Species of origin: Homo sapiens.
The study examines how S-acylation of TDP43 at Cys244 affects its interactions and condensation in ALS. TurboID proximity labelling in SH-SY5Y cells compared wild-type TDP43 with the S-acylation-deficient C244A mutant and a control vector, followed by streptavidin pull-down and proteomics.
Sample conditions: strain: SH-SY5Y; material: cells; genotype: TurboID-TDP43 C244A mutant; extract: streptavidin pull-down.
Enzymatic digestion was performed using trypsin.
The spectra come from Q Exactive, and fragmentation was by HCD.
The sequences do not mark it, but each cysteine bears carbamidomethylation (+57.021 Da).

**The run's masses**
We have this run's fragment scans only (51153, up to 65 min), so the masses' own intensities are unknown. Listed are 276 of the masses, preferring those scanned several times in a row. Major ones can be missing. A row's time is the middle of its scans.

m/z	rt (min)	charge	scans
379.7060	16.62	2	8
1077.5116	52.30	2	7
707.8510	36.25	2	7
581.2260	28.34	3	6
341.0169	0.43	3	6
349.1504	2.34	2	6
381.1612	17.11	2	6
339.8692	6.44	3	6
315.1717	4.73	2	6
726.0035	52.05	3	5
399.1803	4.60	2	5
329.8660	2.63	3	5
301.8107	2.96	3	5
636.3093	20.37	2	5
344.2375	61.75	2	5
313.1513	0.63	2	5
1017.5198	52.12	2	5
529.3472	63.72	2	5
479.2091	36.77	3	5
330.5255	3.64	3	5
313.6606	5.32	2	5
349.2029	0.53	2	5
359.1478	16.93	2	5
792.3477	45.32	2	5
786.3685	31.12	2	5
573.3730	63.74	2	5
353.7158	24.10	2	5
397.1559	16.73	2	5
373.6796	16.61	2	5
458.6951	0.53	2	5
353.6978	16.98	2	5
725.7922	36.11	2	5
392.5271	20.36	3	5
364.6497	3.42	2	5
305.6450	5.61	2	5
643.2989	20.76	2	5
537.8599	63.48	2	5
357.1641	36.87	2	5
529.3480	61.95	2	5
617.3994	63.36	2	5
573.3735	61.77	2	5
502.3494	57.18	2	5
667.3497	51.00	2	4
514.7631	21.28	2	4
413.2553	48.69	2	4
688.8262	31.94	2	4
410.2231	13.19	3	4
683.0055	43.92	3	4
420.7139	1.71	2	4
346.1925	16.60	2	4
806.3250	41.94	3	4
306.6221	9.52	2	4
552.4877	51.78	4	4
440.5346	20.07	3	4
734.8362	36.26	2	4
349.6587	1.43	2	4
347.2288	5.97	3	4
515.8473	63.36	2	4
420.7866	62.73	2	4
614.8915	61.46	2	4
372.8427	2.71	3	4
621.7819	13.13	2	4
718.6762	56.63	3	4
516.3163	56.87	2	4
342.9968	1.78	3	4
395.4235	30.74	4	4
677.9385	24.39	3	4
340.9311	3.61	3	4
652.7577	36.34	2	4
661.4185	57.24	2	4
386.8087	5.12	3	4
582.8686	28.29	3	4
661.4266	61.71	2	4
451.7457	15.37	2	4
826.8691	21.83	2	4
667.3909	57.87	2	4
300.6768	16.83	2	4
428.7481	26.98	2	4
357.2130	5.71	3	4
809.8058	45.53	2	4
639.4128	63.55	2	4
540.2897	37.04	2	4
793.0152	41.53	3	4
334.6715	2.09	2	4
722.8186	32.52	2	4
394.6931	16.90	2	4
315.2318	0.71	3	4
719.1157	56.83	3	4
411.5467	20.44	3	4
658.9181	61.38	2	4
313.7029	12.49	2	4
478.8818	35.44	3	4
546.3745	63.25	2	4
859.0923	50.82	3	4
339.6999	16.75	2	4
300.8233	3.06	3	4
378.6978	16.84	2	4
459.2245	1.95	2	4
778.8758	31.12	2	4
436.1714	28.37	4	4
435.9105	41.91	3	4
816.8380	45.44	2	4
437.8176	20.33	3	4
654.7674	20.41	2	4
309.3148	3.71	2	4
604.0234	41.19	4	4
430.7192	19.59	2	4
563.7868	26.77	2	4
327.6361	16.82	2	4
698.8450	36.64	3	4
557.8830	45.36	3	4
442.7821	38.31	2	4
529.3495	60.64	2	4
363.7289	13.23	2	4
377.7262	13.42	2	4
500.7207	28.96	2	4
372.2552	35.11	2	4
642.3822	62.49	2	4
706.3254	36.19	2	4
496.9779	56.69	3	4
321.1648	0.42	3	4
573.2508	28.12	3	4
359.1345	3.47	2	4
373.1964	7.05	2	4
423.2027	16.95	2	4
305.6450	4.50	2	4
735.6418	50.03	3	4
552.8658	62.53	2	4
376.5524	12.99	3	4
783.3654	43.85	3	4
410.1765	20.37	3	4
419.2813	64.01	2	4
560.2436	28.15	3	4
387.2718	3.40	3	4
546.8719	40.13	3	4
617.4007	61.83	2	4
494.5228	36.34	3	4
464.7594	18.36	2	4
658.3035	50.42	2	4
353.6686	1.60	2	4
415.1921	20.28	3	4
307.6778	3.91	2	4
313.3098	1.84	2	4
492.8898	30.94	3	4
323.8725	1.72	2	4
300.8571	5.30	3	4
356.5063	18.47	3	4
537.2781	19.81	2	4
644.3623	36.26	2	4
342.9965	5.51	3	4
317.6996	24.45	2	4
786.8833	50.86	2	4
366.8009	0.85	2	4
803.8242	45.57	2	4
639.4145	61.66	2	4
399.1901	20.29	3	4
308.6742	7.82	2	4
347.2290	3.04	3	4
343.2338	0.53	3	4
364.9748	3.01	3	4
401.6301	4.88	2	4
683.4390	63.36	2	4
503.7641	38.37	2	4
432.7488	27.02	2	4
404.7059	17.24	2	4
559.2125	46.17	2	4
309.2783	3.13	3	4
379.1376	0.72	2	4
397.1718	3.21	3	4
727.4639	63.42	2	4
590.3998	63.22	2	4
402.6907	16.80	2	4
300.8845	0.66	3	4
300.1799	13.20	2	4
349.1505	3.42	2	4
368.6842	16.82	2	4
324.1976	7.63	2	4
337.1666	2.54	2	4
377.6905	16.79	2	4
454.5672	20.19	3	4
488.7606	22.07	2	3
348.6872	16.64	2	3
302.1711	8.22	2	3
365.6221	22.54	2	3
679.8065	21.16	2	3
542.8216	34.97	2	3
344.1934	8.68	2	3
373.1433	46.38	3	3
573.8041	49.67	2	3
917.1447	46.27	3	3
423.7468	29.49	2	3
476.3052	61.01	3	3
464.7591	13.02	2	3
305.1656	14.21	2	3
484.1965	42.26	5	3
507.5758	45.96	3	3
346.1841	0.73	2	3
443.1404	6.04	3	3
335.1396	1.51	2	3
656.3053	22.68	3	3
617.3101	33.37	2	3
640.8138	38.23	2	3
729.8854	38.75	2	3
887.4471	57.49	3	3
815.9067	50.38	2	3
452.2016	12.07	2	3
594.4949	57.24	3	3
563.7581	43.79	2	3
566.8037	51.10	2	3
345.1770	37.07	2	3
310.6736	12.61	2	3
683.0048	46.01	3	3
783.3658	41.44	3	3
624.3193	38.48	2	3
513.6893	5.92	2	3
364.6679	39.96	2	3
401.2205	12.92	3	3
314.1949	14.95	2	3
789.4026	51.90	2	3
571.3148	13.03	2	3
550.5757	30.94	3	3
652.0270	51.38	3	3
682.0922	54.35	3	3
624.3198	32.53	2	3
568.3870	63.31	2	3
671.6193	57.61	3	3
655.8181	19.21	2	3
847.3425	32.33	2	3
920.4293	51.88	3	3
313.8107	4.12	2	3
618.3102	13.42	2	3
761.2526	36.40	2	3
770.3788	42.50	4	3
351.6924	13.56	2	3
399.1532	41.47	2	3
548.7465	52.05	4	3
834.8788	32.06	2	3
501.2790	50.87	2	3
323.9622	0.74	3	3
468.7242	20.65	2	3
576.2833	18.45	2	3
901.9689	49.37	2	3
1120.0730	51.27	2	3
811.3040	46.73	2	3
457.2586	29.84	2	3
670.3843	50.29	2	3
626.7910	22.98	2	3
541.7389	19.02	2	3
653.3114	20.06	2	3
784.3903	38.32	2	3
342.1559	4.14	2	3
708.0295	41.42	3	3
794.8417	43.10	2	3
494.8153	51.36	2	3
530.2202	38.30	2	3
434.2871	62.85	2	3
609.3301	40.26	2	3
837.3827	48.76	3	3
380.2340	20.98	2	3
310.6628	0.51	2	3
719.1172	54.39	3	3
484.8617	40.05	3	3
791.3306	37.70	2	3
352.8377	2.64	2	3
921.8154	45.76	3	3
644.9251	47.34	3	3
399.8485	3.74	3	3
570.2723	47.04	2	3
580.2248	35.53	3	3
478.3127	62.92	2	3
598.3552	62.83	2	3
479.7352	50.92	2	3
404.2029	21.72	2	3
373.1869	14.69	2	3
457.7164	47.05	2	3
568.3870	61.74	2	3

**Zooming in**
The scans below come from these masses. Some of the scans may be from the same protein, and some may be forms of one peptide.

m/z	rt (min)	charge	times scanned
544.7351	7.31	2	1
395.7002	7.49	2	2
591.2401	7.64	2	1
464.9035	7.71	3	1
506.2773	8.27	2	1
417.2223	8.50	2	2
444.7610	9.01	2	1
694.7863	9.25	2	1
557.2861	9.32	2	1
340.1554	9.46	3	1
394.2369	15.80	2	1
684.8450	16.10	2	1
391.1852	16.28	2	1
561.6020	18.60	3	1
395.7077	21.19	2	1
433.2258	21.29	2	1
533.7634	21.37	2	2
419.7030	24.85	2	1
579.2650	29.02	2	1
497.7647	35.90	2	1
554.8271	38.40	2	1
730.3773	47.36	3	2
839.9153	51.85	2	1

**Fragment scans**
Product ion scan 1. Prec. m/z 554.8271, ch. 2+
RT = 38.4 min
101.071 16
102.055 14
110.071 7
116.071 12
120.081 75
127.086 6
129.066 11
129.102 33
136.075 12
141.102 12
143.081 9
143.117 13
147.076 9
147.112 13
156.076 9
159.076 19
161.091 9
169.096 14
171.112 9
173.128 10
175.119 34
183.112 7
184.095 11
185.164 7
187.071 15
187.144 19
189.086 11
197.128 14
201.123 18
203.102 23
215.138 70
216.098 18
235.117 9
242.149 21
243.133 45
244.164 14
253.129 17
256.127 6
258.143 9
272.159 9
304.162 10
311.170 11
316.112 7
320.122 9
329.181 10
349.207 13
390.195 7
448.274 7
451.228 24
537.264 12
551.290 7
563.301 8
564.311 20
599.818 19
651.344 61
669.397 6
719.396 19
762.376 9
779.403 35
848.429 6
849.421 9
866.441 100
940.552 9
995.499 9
Putative peptide: PASALVNPLAR - 30%
From: Protein transport protein Sec16A (SEC16A, O15027), if the peptide is right
Annotation: y1 (175.12), y6 (669.40), y9 (940.55), b2 (169.10), b3 (256.13), a2 (141.10)

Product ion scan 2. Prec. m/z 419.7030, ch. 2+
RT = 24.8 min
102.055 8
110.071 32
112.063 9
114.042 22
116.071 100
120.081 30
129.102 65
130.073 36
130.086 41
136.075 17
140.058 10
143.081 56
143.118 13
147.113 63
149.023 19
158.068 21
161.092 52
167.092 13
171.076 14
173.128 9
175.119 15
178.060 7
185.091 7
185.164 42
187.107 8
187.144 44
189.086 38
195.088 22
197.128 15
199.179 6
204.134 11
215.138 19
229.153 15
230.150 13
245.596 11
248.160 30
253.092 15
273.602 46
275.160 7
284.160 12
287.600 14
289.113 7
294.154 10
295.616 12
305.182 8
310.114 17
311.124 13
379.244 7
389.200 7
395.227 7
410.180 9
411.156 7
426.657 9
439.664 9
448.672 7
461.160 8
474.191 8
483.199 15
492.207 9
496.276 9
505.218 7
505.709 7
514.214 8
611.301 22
Putative peptide: no reliable match

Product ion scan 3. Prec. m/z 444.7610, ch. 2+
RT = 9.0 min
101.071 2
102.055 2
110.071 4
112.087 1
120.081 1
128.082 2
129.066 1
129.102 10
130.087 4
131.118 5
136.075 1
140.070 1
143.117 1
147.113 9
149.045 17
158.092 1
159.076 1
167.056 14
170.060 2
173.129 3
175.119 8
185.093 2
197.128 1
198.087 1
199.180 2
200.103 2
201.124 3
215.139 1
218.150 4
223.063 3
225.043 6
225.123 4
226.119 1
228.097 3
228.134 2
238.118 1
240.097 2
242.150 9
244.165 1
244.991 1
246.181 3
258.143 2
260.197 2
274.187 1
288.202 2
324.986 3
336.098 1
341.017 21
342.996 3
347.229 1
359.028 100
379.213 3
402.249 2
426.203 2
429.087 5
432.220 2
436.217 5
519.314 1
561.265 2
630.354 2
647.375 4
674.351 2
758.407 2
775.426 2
Putative peptide: IQQATTVK - 90%
From: Large ribosomal subunit protein uL6 (RPL9, P32969)
Annotation: y1 (147.11), y2 (246.18), y3 (347.23), y5 (519.31), y6 (647.38), y7 (775.43), b2 (242.15), y1-H2O (129.10), y1-NH3 (130.09), y7-NH3 (758.41), y7-H2O++ (379.21), b2-NH3 (225.12), imm(Q) (101.07)

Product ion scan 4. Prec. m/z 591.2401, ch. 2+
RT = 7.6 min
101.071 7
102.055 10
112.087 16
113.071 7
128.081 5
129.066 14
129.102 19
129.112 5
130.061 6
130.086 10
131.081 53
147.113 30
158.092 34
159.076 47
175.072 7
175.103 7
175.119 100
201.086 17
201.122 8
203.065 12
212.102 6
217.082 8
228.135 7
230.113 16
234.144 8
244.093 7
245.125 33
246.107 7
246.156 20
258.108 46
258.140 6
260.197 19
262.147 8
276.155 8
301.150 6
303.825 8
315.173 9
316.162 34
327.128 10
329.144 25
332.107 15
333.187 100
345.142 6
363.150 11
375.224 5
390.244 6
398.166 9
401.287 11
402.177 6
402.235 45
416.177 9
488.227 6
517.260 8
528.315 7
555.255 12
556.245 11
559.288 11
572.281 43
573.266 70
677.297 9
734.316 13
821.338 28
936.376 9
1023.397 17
Putative peptide: SASDSGCDPASK - 99%
From: Lysine-specific demethylase 3B (KDM3B, Q7LBC6)
Annotation: y1 (147.11), y2 (234.14), y4 (402.24), y5 (517.26), y6 (677.30), y7 (734.32), y8 (821.34), y9 (936.38), y10 (1023.40), b2 (159.08), b3 (246.11), y1-H2O (129.10), y1-NH3 (130.09), y8-H2O++ (402.18), a2 (131.08)

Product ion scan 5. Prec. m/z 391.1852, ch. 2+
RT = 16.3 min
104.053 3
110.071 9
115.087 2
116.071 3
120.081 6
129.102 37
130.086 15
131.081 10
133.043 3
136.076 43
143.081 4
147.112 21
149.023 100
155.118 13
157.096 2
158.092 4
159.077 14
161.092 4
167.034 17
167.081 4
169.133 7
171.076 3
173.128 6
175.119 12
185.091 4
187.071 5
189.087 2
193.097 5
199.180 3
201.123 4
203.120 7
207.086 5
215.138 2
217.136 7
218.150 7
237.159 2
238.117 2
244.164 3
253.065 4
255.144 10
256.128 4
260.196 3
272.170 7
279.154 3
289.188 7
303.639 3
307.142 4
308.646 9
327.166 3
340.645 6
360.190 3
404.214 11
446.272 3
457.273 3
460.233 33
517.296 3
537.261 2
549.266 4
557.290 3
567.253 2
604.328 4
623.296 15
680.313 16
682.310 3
Putative peptide: TGYGMPR - 99%
From: Transgelin-2 (TAGLN2, P37802) (or a close relative)
Annotation: y1 (175.12), y2 (272.17), y4 (460.23), y5 (623.30), y6 (680.31), b2 (159.08), y1-NH3 (158.09), y2-NH3 (255.14), y5-NH3++ (303.64), a2 (131.08), imm(M) (104.05), imm(Y) (136.08)

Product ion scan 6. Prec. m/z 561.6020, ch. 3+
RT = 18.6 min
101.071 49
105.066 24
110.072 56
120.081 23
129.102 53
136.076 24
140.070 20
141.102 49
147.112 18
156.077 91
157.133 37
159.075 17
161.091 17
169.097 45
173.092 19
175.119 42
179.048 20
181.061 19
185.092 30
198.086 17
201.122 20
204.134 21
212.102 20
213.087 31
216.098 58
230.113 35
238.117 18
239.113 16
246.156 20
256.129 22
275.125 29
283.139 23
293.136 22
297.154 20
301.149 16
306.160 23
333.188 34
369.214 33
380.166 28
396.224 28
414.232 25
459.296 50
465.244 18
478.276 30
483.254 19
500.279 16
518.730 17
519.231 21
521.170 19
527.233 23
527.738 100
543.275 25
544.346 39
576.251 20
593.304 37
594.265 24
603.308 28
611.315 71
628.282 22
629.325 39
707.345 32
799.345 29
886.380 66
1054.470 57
Putative peptide: QTAISQPASGNTFSHH - 99%
From: Ubiquitin-associated protein 2-like (UBAP2L, Q14157)
Annotation: y1 (156.08), y2 (293.14), y3 (380.17), y4 (527.23), y5 (628.28), y7 (799.35), y8 (886.38), y10 (1054.47), y10++ (527.74), b2 (230.11), b3 (301.15), b4 (414.23), b6 (629.33), y2-H2O (275.13), y10-H2O++ (518.73), y10-NH3++ (519.23), b2-H2O (212.10), b2-NH3 (213.09), b3-H2O (283.14), b4-H2O (396.22), b5-H2O (483.25), b6-H2O (611.32), a1 (101.07), internal PA-CO (141.10), internal AS (159.08), internal PA (169.10), internal TA (173.09), internal SQ-H2O (198.09), internal IS (201.12), internal SQ (216.10), internal PAS-H2O (238.12), internal PAS (256.13), internal QPA (297.15), imm(H) (110.07), imm(F) (120.08)

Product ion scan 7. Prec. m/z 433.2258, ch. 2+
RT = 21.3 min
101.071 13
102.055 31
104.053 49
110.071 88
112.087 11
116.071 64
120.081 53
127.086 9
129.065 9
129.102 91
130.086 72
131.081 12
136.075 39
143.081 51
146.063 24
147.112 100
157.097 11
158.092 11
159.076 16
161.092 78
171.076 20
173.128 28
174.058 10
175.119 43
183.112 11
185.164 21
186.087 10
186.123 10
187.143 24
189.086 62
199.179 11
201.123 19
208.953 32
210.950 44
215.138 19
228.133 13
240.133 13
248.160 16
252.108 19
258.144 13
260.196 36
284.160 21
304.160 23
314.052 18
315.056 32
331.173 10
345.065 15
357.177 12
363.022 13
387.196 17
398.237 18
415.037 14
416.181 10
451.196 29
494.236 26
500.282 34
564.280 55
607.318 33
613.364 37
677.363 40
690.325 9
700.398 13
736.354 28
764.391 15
Putative peptide: TSLLM(ox)ER - 99%
From: Tubulin alpha-1B chain (TUBA1B, P68363) (or a close relative)
Annotation: y1 (175.12), y2 (304.16), y3 (451.20), y4 (564.28), y5 (677.36), y6 (764.39), b2 (189.09), y1-NH3 (158.09), y3-CH4SO (387.20), y4-CH4SO (500.28), y5-CH4SO (613.36), y6-CH4SO (700.40), b2-H2O (171.08), b3-H2O (284.16), a2 (161.09), imm(E) (102.06), imm(M) (104.05), imm(R-NH3) (112.09)

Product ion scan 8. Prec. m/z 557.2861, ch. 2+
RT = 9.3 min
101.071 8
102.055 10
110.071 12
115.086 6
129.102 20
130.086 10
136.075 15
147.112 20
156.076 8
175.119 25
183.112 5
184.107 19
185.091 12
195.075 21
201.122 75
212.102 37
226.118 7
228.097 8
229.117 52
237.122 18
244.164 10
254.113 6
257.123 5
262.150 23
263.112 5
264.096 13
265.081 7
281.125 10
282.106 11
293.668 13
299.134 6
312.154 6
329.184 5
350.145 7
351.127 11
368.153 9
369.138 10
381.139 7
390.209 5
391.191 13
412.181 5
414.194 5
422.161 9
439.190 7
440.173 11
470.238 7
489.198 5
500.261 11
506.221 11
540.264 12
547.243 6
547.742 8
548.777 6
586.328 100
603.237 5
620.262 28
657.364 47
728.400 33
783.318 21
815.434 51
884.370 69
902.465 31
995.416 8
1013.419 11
Putative peptide: NPSSAAPVQSR - 99%
From: Protein transport protein Sec16A (SEC16A, O15027)
Annotation: y1 (175.12), y2 (262.15), y3 (390.21), y5 (586.33), y5++ (293.67), y6 (657.36), y6++ (329.18), y7 (728.40), y8 (815.43), y9 (902.47), y10++ (500.26), b2 (212.10), b3 (299.13), b2-NH3 (195.08), b3-H2O (281.13), b3-NH3 (282.11), b4-H2O (368.15), b4-NH3 (369.14), b5-H2O (439.19), b5-NH3 (440.17), a2 (184.11), internal PS (185.09), internal PSSAA (414.19), imm(Q) (101.07)
Likely also present: VETYNDESR/2 at m/z 556.75, with b2 (229.12), y3 (391.19), y4 (506.22), y5 (620.26), y6 (783.32), y7 (884.37), y8 (1013.42)

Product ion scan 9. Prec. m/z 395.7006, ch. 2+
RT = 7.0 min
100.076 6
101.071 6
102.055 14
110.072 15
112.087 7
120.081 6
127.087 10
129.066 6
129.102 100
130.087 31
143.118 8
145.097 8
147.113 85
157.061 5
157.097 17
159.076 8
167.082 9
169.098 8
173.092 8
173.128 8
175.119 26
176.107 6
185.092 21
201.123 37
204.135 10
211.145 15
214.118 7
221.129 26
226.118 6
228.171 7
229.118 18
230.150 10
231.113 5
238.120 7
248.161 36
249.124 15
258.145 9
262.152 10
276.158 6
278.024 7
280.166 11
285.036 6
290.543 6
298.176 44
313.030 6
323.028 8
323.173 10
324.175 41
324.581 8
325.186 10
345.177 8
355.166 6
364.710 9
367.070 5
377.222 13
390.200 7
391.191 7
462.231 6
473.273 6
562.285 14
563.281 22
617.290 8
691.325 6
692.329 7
Putative peptide: VETAADGK - 99%
From: General transcription factor IIE subunit 1 (GTF2E1, P29083)
Annotation: y1 (147.11), y2 (204.14), y4 (390.20), y6 (562.29), y7 (691.33), b2 (229.12), y1-H2O (129.10), y1-NH3 (130.09), a2 (201.12), imm(E) (102.06)

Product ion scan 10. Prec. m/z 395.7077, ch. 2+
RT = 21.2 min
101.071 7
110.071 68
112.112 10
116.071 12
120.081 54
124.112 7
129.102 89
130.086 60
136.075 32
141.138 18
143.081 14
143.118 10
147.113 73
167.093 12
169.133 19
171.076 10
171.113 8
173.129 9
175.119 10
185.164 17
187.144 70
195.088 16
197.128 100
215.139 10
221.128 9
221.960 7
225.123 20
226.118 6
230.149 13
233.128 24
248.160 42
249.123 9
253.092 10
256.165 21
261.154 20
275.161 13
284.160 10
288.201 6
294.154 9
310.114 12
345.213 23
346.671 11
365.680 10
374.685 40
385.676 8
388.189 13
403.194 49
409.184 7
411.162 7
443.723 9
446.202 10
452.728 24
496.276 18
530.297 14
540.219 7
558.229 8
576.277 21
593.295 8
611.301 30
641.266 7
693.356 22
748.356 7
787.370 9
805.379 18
Putative peptide: PYANPTK - 98%
From: Heterogeneous nuclear ribonucleoprotein M (HNRNPM, P52272)
Annotation: y1 (147.11), y2 (248.16), y3 (345.21), y5 (530.30), y6 (693.36), b4 (446.20), y1-H2O (129.10), y1-NH3 (130.09), y2-H2O (230.15), y4-H2O++ (221.13), a2 (233.13), imm(Y) (136.08)

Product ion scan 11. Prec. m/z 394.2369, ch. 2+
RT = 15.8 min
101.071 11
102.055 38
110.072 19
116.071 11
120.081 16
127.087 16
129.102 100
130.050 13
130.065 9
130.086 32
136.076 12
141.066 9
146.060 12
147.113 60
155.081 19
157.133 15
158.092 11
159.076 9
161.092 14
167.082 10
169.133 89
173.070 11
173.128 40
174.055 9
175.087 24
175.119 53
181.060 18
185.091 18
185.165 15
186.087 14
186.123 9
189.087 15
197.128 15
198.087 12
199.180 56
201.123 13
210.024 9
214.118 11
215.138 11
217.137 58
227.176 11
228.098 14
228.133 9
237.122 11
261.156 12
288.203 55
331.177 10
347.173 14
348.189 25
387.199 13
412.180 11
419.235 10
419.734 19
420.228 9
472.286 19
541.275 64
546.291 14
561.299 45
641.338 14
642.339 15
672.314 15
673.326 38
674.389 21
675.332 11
Putative peptide: ILNVSNK - 99%
From: Serine/threonine-protein kinase WNK1 (WNK1, Q9H4A3)
Annotation: y1 (147.11), y2 (261.16), y3 (348.19), y5 (561.30), y6 (674.39), b2 (227.18), y1-H2O (129.10), y1-NH3 (130.09), a2 (199.18)

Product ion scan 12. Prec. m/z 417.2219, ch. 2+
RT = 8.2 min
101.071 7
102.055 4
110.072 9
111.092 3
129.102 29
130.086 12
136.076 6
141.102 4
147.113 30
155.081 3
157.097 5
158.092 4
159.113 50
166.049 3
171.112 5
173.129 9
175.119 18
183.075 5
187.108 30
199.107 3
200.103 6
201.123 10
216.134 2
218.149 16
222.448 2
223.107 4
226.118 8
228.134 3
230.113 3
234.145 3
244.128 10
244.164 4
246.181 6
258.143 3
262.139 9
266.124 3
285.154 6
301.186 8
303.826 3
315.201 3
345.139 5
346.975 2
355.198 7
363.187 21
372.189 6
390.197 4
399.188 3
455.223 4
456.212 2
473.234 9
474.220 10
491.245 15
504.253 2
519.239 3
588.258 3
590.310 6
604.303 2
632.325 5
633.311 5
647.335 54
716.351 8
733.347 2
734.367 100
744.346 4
Putative peptide: VSGSIQDK - 99%
From: Inosine-5'-monophosphate dehydrogenase 1 (IMPDH1, P20839)
Annotation: y1 (147.11), y2 (262.14), y3 (390.20), y5 (590.31), y6 (647.34), y7 (734.37), b2 (187.11), b3 (244.13), y1-H2O (129.10), y1-NH3 (130.09), y3-H2O (372.19), y7-H2O (716.35), b3-H2O (226.12), a2 (159.11), a3 (216.13), internal SI-CO (173.13), internal SI (201.12), internal GSI (258.14), imm(Q) (101.07)

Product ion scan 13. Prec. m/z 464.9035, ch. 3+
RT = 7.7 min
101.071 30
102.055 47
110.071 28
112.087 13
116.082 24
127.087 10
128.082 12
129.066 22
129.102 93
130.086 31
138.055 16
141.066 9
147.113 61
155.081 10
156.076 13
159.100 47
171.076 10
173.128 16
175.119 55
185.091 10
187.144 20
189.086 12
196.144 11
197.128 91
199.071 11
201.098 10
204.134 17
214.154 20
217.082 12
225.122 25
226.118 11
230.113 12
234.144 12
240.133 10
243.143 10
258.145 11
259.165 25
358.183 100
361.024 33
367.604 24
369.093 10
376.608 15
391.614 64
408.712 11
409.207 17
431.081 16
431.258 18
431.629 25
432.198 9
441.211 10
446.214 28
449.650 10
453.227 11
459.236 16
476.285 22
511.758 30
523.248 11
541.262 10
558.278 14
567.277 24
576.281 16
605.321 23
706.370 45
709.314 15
Putative peptide: QLESTQTESNKK - 99%
From: Kinesin-1 heavy chain (KIF5B, P33176)
Annotation: y1 (147.11), y4 (476.29), y5 (605.32), y6 (706.37), y9++ (511.76), y10++ (576.28), y1-H2O (129.10), y1-NH3 (130.09), y7-H2O++ (408.71), y7-NH3++ (409.21), y10-H2O++ (567.28), b2-NH3 (225.12), b5-H2O (541.26), a1 (101.07), a2 (214.15), imm(E) (102.06)

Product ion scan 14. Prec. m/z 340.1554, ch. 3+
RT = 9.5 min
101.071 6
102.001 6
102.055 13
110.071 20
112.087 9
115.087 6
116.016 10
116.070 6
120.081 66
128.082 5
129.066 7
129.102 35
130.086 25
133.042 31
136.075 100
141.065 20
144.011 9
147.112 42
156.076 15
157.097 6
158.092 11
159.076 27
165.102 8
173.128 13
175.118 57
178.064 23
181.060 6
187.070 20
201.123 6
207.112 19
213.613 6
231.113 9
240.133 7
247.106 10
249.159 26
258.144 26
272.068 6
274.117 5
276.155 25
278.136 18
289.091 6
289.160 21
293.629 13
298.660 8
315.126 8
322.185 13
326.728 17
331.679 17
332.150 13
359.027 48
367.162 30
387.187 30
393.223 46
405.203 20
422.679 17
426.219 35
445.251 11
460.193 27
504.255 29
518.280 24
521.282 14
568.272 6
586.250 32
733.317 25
Putative peptide: VGEFCHNR - 99%
From: Ubiquitin-like modifier-activating enzyme 1 (UBA1, P22314)
Annotation: y1 (175.12), y2 (289.16), y3 (426.22), y3++ (213.61), y4 (586.25), y4++ (293.63), y5 (733.32), y5++ (367.16), y7++ (460.19), b2 (157.10), y1-NH3 (158.09), a2 (129.10), a3 (258.14), imm(E) (102.06), imm(H) (110.07), imm(R-NH3) (112.09), imm(F) (120.08), imm(C(cam)) (133.04)

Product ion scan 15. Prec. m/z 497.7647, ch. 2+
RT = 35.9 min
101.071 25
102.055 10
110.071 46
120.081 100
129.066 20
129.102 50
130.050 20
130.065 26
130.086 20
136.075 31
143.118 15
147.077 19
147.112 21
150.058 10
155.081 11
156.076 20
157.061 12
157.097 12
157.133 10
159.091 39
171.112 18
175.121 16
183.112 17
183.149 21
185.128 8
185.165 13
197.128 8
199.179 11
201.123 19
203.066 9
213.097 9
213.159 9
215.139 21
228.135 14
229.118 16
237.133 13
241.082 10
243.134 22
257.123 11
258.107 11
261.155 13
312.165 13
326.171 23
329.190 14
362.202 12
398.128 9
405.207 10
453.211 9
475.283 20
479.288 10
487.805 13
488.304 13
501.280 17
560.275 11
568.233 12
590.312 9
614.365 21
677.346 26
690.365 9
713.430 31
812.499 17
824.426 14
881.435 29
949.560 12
Putative peptide: LGFSDLTNK - 99%
From: FACT complex subunit SPT16 (SUPT16H, Q9Y5B9)
Annotation: y1 (147.11), y2 (261.16), y3 (362.20), y4 (475.28), y5 (590.31), y6 (677.35), y8 (881.44), b2 (171.11), b4 (405.21), y1-H2O (129.10), y1-NH3 (130.09), a2 (143.12), imm(F) (120.08)

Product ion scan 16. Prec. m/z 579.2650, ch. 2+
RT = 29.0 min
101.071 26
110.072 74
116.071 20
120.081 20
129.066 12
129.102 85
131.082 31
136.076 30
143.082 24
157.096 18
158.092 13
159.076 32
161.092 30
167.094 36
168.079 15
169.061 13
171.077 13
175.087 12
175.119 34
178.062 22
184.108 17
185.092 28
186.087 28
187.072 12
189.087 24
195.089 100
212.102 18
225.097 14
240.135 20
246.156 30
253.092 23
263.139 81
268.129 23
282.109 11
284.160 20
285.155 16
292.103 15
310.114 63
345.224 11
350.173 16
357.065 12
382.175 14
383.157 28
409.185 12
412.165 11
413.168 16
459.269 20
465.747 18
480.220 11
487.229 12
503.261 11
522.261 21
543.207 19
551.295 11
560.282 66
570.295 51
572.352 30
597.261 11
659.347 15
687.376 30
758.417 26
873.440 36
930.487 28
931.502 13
Putative peptide: NPSDSAVHSPF - 55%
From: Ubiquitin-associated protein 2-like (UBAP2L, Q14157), if the peptide is right
Annotation: y2 (263.14), y3 (350.17), y4 (487.23), b2 (212.10), b3-NH3 (282.11), a2 (184.11), imm(H) (110.07), imm(F) (120.08)

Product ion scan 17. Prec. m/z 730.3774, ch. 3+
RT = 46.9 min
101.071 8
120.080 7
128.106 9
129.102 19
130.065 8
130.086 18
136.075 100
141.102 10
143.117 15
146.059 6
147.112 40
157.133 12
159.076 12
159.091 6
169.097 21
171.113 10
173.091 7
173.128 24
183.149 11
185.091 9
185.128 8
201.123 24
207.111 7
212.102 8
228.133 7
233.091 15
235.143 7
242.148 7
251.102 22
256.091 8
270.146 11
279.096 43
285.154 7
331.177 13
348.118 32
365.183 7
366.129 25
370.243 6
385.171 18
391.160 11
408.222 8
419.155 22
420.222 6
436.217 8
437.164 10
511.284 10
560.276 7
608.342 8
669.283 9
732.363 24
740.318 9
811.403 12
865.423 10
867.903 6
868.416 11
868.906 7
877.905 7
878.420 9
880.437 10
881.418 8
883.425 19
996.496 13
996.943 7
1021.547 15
Putative peptide: GLGGIGM(ox)GLGPGGQPIDANHLNK - 35%; alternatively GLGGIGMGLGP(ox)GGQPIDANHLNK - 25%
From: Heterogeneous nuclear ribonucleoprotein M (HNRNPM, P52272), if the peptide is right
Annotation under the best match: y1 (147.11), y7 (811.40), y9 (1021.55), y9++ (511.28), b2 (171.11), b3 (228.13), b4 (285.15), y1-H2O (129.10), y1-NH3 (130.09), a2 (143.12), imm(Q) (101.07)

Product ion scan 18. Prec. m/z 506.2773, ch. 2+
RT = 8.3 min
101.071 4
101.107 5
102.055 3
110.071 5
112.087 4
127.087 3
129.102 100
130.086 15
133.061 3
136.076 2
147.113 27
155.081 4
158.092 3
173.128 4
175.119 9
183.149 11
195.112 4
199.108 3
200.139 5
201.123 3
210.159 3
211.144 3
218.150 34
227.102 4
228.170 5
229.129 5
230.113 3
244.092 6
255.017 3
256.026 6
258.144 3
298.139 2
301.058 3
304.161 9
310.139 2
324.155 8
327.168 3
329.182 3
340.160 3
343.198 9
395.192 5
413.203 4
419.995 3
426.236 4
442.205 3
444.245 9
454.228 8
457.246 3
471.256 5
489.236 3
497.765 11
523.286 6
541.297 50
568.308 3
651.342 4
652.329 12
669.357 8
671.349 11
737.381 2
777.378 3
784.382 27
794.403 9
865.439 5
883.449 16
Putative peptide: KVDQPPEAK - 99%
From: Heat shock protein 105 kDa (HSPH1, Q92598)
Annotation: y1 (147.11), y2 (218.15), y4 (444.25), y5 (541.30), y6 (669.36), y7 (784.38), y8 (883.45), b2 (228.17), b3 (343.20), b4 (471.26), b5 (568.31), b7 (794.40), b8 (865.44), y1-H2O (129.10), y1-NH3 (130.09), y2-H2O (200.14), y2-NH3 (201.12), y3-H2O (329.18), y4-H2O (426.24), y5-H2O (523.29), y6-H2O (651.34), y6-NH3 (652.33), b2-H2O (210.16), b2-NH3 (211.14), b4-NH3 (454.23), b7-NH3 (777.38), a1 (101.11), parent-NH3++ (497.77), internal PP (195.11), internal PE-CO (199.11), internal PE (227.10), internal DQ (244.09), internal PEA (298.14), internal PPE (324.16), internal PPEA (395.19), imm(Q) (101.07), imm(E) (102.06)

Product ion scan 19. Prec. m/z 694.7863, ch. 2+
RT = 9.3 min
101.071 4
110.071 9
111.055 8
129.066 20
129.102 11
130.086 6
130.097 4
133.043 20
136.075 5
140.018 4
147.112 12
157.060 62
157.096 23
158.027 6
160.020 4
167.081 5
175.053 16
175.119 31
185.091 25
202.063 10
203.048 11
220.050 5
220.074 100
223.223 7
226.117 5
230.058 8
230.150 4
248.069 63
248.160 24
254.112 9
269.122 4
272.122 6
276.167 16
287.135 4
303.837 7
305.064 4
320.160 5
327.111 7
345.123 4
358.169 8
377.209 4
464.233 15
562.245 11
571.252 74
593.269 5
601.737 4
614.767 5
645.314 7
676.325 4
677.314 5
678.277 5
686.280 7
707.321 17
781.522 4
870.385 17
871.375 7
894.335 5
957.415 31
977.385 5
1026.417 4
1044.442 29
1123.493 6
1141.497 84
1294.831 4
Putative peptide: CSPSSYNESETK - 99%
From: Kinesin-1 heavy chain (KIF5B, P33176)
Annotation: y1 (147.11), y2 (248.16), y4 (464.23), y5 (593.27), y6 (707.32), y7 (870.39), y8 (957.42), y9 (1044.44), y10 (1141.50), y10++ (571.25), y11++ (614.77), b2 (248.07), b3 (345.12), y1-H2O (129.10), y1-NH3 (130.09), y2-H2O (230.15), y10-H2O (1123.49), y10-H2O++ (562.25), b2-H2O (230.06), b3-H2O (327.11), a1 (133.04), a2 (220.07), internal SP-CO (157.10), internal SP-H2O (167.08), internal SP (185.09), internal SPS-H2O (254.11), internal SPS (272.12), imm(Y) (136.08)

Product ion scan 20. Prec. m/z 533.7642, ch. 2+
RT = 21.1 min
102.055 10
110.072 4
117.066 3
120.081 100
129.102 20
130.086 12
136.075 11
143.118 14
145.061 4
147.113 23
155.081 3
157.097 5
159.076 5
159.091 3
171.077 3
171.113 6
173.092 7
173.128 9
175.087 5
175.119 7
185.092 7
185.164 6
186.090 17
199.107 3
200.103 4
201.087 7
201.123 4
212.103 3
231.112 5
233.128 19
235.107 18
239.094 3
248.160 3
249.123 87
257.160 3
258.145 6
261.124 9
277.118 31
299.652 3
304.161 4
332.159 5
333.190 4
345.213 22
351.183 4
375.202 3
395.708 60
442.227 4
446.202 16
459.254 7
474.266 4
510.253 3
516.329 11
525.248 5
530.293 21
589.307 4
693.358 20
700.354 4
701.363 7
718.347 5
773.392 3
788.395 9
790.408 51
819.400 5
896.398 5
Compared with scan 10, this peptide measures about 276.11 Da heavier. Recurring here: scan 10's y1, y2, y3, y5 and y6.
Putative peptide: FEPYANPTK - 99%
From: Heterogeneous nuclear ribonucleoprotein M (HNRNPM, P52272)
Annotation: y1 (147.11), y2 (248.16), y3 (345.21), y4 (459.25), y5 (530.29), y6 (693.36), y7 (790.41), y7++ (395.71), b2 (277.12), y1-H2O (129.10), y1-NH3 (130.09), y4-NH3 (442.23), a2 (249.12), parent-NH3++ (525.25), internal PT-CO (171.11), internal PT (199.11), internal NP (212.10), internal PY-CO (233.13), internal YA (235.11), internal PY (261.12), internal PYA (332.16), internal PYAN (446.20), imm(E) (102.06), imm(F) (120.08), imm(Y) (136.08)

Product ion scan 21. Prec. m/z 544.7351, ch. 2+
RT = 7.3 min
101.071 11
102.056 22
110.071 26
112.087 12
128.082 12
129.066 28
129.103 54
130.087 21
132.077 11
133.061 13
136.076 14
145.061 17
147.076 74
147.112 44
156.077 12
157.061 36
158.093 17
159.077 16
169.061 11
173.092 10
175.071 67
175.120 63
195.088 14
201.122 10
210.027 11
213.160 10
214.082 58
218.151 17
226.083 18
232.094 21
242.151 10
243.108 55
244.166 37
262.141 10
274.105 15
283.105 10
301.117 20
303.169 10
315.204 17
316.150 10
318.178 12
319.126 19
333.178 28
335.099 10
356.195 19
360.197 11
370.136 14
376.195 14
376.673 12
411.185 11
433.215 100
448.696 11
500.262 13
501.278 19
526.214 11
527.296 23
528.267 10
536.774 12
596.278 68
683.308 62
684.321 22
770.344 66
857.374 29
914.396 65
Putative peptide: SSGSSSYGSGGR - 99%
From: Keratin, type II cytoskeletal 2 epidermal (KRT2, P35908) (or a close relative), a common contaminant
Annotation: y1 (175.12), y4 (376.20), y5 (433.22), y6 (596.28), y7 (683.31), y8 (770.34), y9 (857.37), y10 (914.40), b2 (175.07), b3 (232.09), b4 (319.13), y1-NH3 (158.09), y8-H2O++ (376.67), y10-H2O++ (448.70), b2-H2O (157.06), b3-H2O (214.08), b4-H2O (301.12), a2 (147.08), internal SG (145.06), imm(R-NH3) (112.09), imm(Y) (136.08)

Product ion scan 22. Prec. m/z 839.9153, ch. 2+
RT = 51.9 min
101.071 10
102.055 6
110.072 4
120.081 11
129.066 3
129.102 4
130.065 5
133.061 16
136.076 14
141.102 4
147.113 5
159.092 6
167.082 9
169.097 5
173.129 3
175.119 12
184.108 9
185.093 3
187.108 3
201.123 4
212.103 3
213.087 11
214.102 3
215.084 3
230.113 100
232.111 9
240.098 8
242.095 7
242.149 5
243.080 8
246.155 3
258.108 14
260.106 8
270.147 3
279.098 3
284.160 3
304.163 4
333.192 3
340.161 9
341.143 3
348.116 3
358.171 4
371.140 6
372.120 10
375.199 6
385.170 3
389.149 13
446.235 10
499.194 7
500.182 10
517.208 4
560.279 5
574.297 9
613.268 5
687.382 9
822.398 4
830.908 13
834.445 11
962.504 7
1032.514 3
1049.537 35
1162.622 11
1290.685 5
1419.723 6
Putative peptide: QMEQISQFLQAAER - 99%
From: Transgelin-2 (TAGLN2, P37802)
Annotation: y1 (175.12), y2 (304.16), y3 (375.20), y4 (446.24), y5 (574.30), y6 (687.38), y7 (834.45), y8 (962.50), y9 (1049.54), y10 (1162.62), y11 (1290.69), y12 (1419.72), b2 (260.11), b3 (389.15), b4 (517.21), y3-NH3 (358.17), y9-NH3 (1032.51), b2-H2O (242.10), b2-NH3 (243.08), b3-H2O (371.14), b3-NH3 (372.12), b4-H2O (499.19), b4-NH3 (500.18), b5-NH3 (613.27), a1 (101.07), a2 (232.11), parent-H2O++ (830.91), internal IS-CO (173.13), internal IS (201.12), internal EQ-CO (230.11), internal EQ-H2O (240.10), internal QI (242.15), internal EQ (258.11), imm(E) (102.06), imm(F) (120.08)

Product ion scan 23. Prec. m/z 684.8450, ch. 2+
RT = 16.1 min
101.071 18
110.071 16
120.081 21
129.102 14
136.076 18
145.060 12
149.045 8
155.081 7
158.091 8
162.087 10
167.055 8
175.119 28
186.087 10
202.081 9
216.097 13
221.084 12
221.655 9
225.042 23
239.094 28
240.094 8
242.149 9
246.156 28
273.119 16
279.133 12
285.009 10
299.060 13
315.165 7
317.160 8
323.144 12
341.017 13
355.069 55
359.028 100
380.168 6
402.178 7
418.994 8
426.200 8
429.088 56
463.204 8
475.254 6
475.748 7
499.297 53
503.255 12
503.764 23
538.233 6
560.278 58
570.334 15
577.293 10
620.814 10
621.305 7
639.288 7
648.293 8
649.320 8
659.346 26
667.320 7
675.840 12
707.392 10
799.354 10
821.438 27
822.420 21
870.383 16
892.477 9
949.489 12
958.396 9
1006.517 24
Putative peptide: AGSFGGAGGHAPGVAR - 99%
From: Heterogeneous nuclear ribonucleoprotein M (HNRNPM, P52272)
Annotation: y1 (175.12), y2 (246.16), y5 (499.30), y6 (570.33), y7 (707.39), y9 (821.44), y10 (892.48), y11 (949.49), y11++ (475.25), y12 (1006.52), y12++ (503.76), y13++ (577.29), y14++ (620.81), y15++ (649.32), b3 (216.10), b10 (799.35), b11 (870.38), y1-NH3 (158.09), b5-H2O (402.18), a2 (101.07), parent-H2O++ (675.84), internal GGA (186.09), internal AGGH (323.14), imm(H) (110.07), imm(F) (120.08)

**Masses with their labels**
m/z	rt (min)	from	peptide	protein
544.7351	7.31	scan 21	SSGSSSYGSGGR	KRT2 (or a close relative), a contaminant
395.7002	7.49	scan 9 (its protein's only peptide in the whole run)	VETAADGK	GTF2E1 (rests on one peptide)
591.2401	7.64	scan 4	SASDSGCDPASK	KDM3B
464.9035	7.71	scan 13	QLESTQTESNKK	KIF5B
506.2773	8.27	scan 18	KVDQPPEAK	HSPH1
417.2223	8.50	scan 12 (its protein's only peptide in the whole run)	VSGSIQDK	IMPDH1 (rests on one peptide)
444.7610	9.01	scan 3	IQQATTVK	RPL9
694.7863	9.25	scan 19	CSPSSYNESETK	KIF5B
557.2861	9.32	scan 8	NPSSAAPVQSR	SEC16A
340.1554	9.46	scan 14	VGEFCHNR	UBA1
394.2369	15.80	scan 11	ILNVSNK	WNK1
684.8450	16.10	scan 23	AGSFGGAGGHAPGVAR	HNRNPM
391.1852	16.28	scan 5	TGYGMPR	TAGLN2 (or a close relative)
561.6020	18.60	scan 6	QTAISQPASGNTFSHH	UBAP2L
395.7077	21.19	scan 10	PYANPTK	HNRNPM
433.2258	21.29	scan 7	TSLLM(ox)ER	TUBA1B (or a close relative)
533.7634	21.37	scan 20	FEPYANPTK	HNRNPM
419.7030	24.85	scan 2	unknown	-
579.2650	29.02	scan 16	NPSDSAVHSPF (uncertain)	UBAP2L, if the peptide is right
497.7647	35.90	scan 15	LGFSDLTNK	SUPT16H
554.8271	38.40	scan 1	PASALVNPLAR (only a guess)	SEC16A, if the peptide is right
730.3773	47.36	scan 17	GLGGIGM(ox)GLGPGGQPIDANHLNK (only a guess)	HNRNPM, if the peptide is right
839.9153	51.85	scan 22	QMEQISQFLQAAER	TAGLN2

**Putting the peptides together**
- Scans 5 and 22: 2 peptides of Transgelin-2 (TAGLN2, P37802). These scans cover residues 89-102 and 190-196 of its 199 residues. 1 of the peptides could also come from a close relative.
- Scans 10, 20 and 23: 3 peptides of Heterogeneous nuclear ribonucleoprotein M (HNRNPM, P52272). These scans cover residues 61-69 and 635-650 of its 730 residues. Scan 17 may belong here too.
- Scans 13 and 19: 2 peptides of Kinesin-1 heavy chain (KIF5B, P33176). These scans cover residues 302-313 and 610-621 of its 963 residues.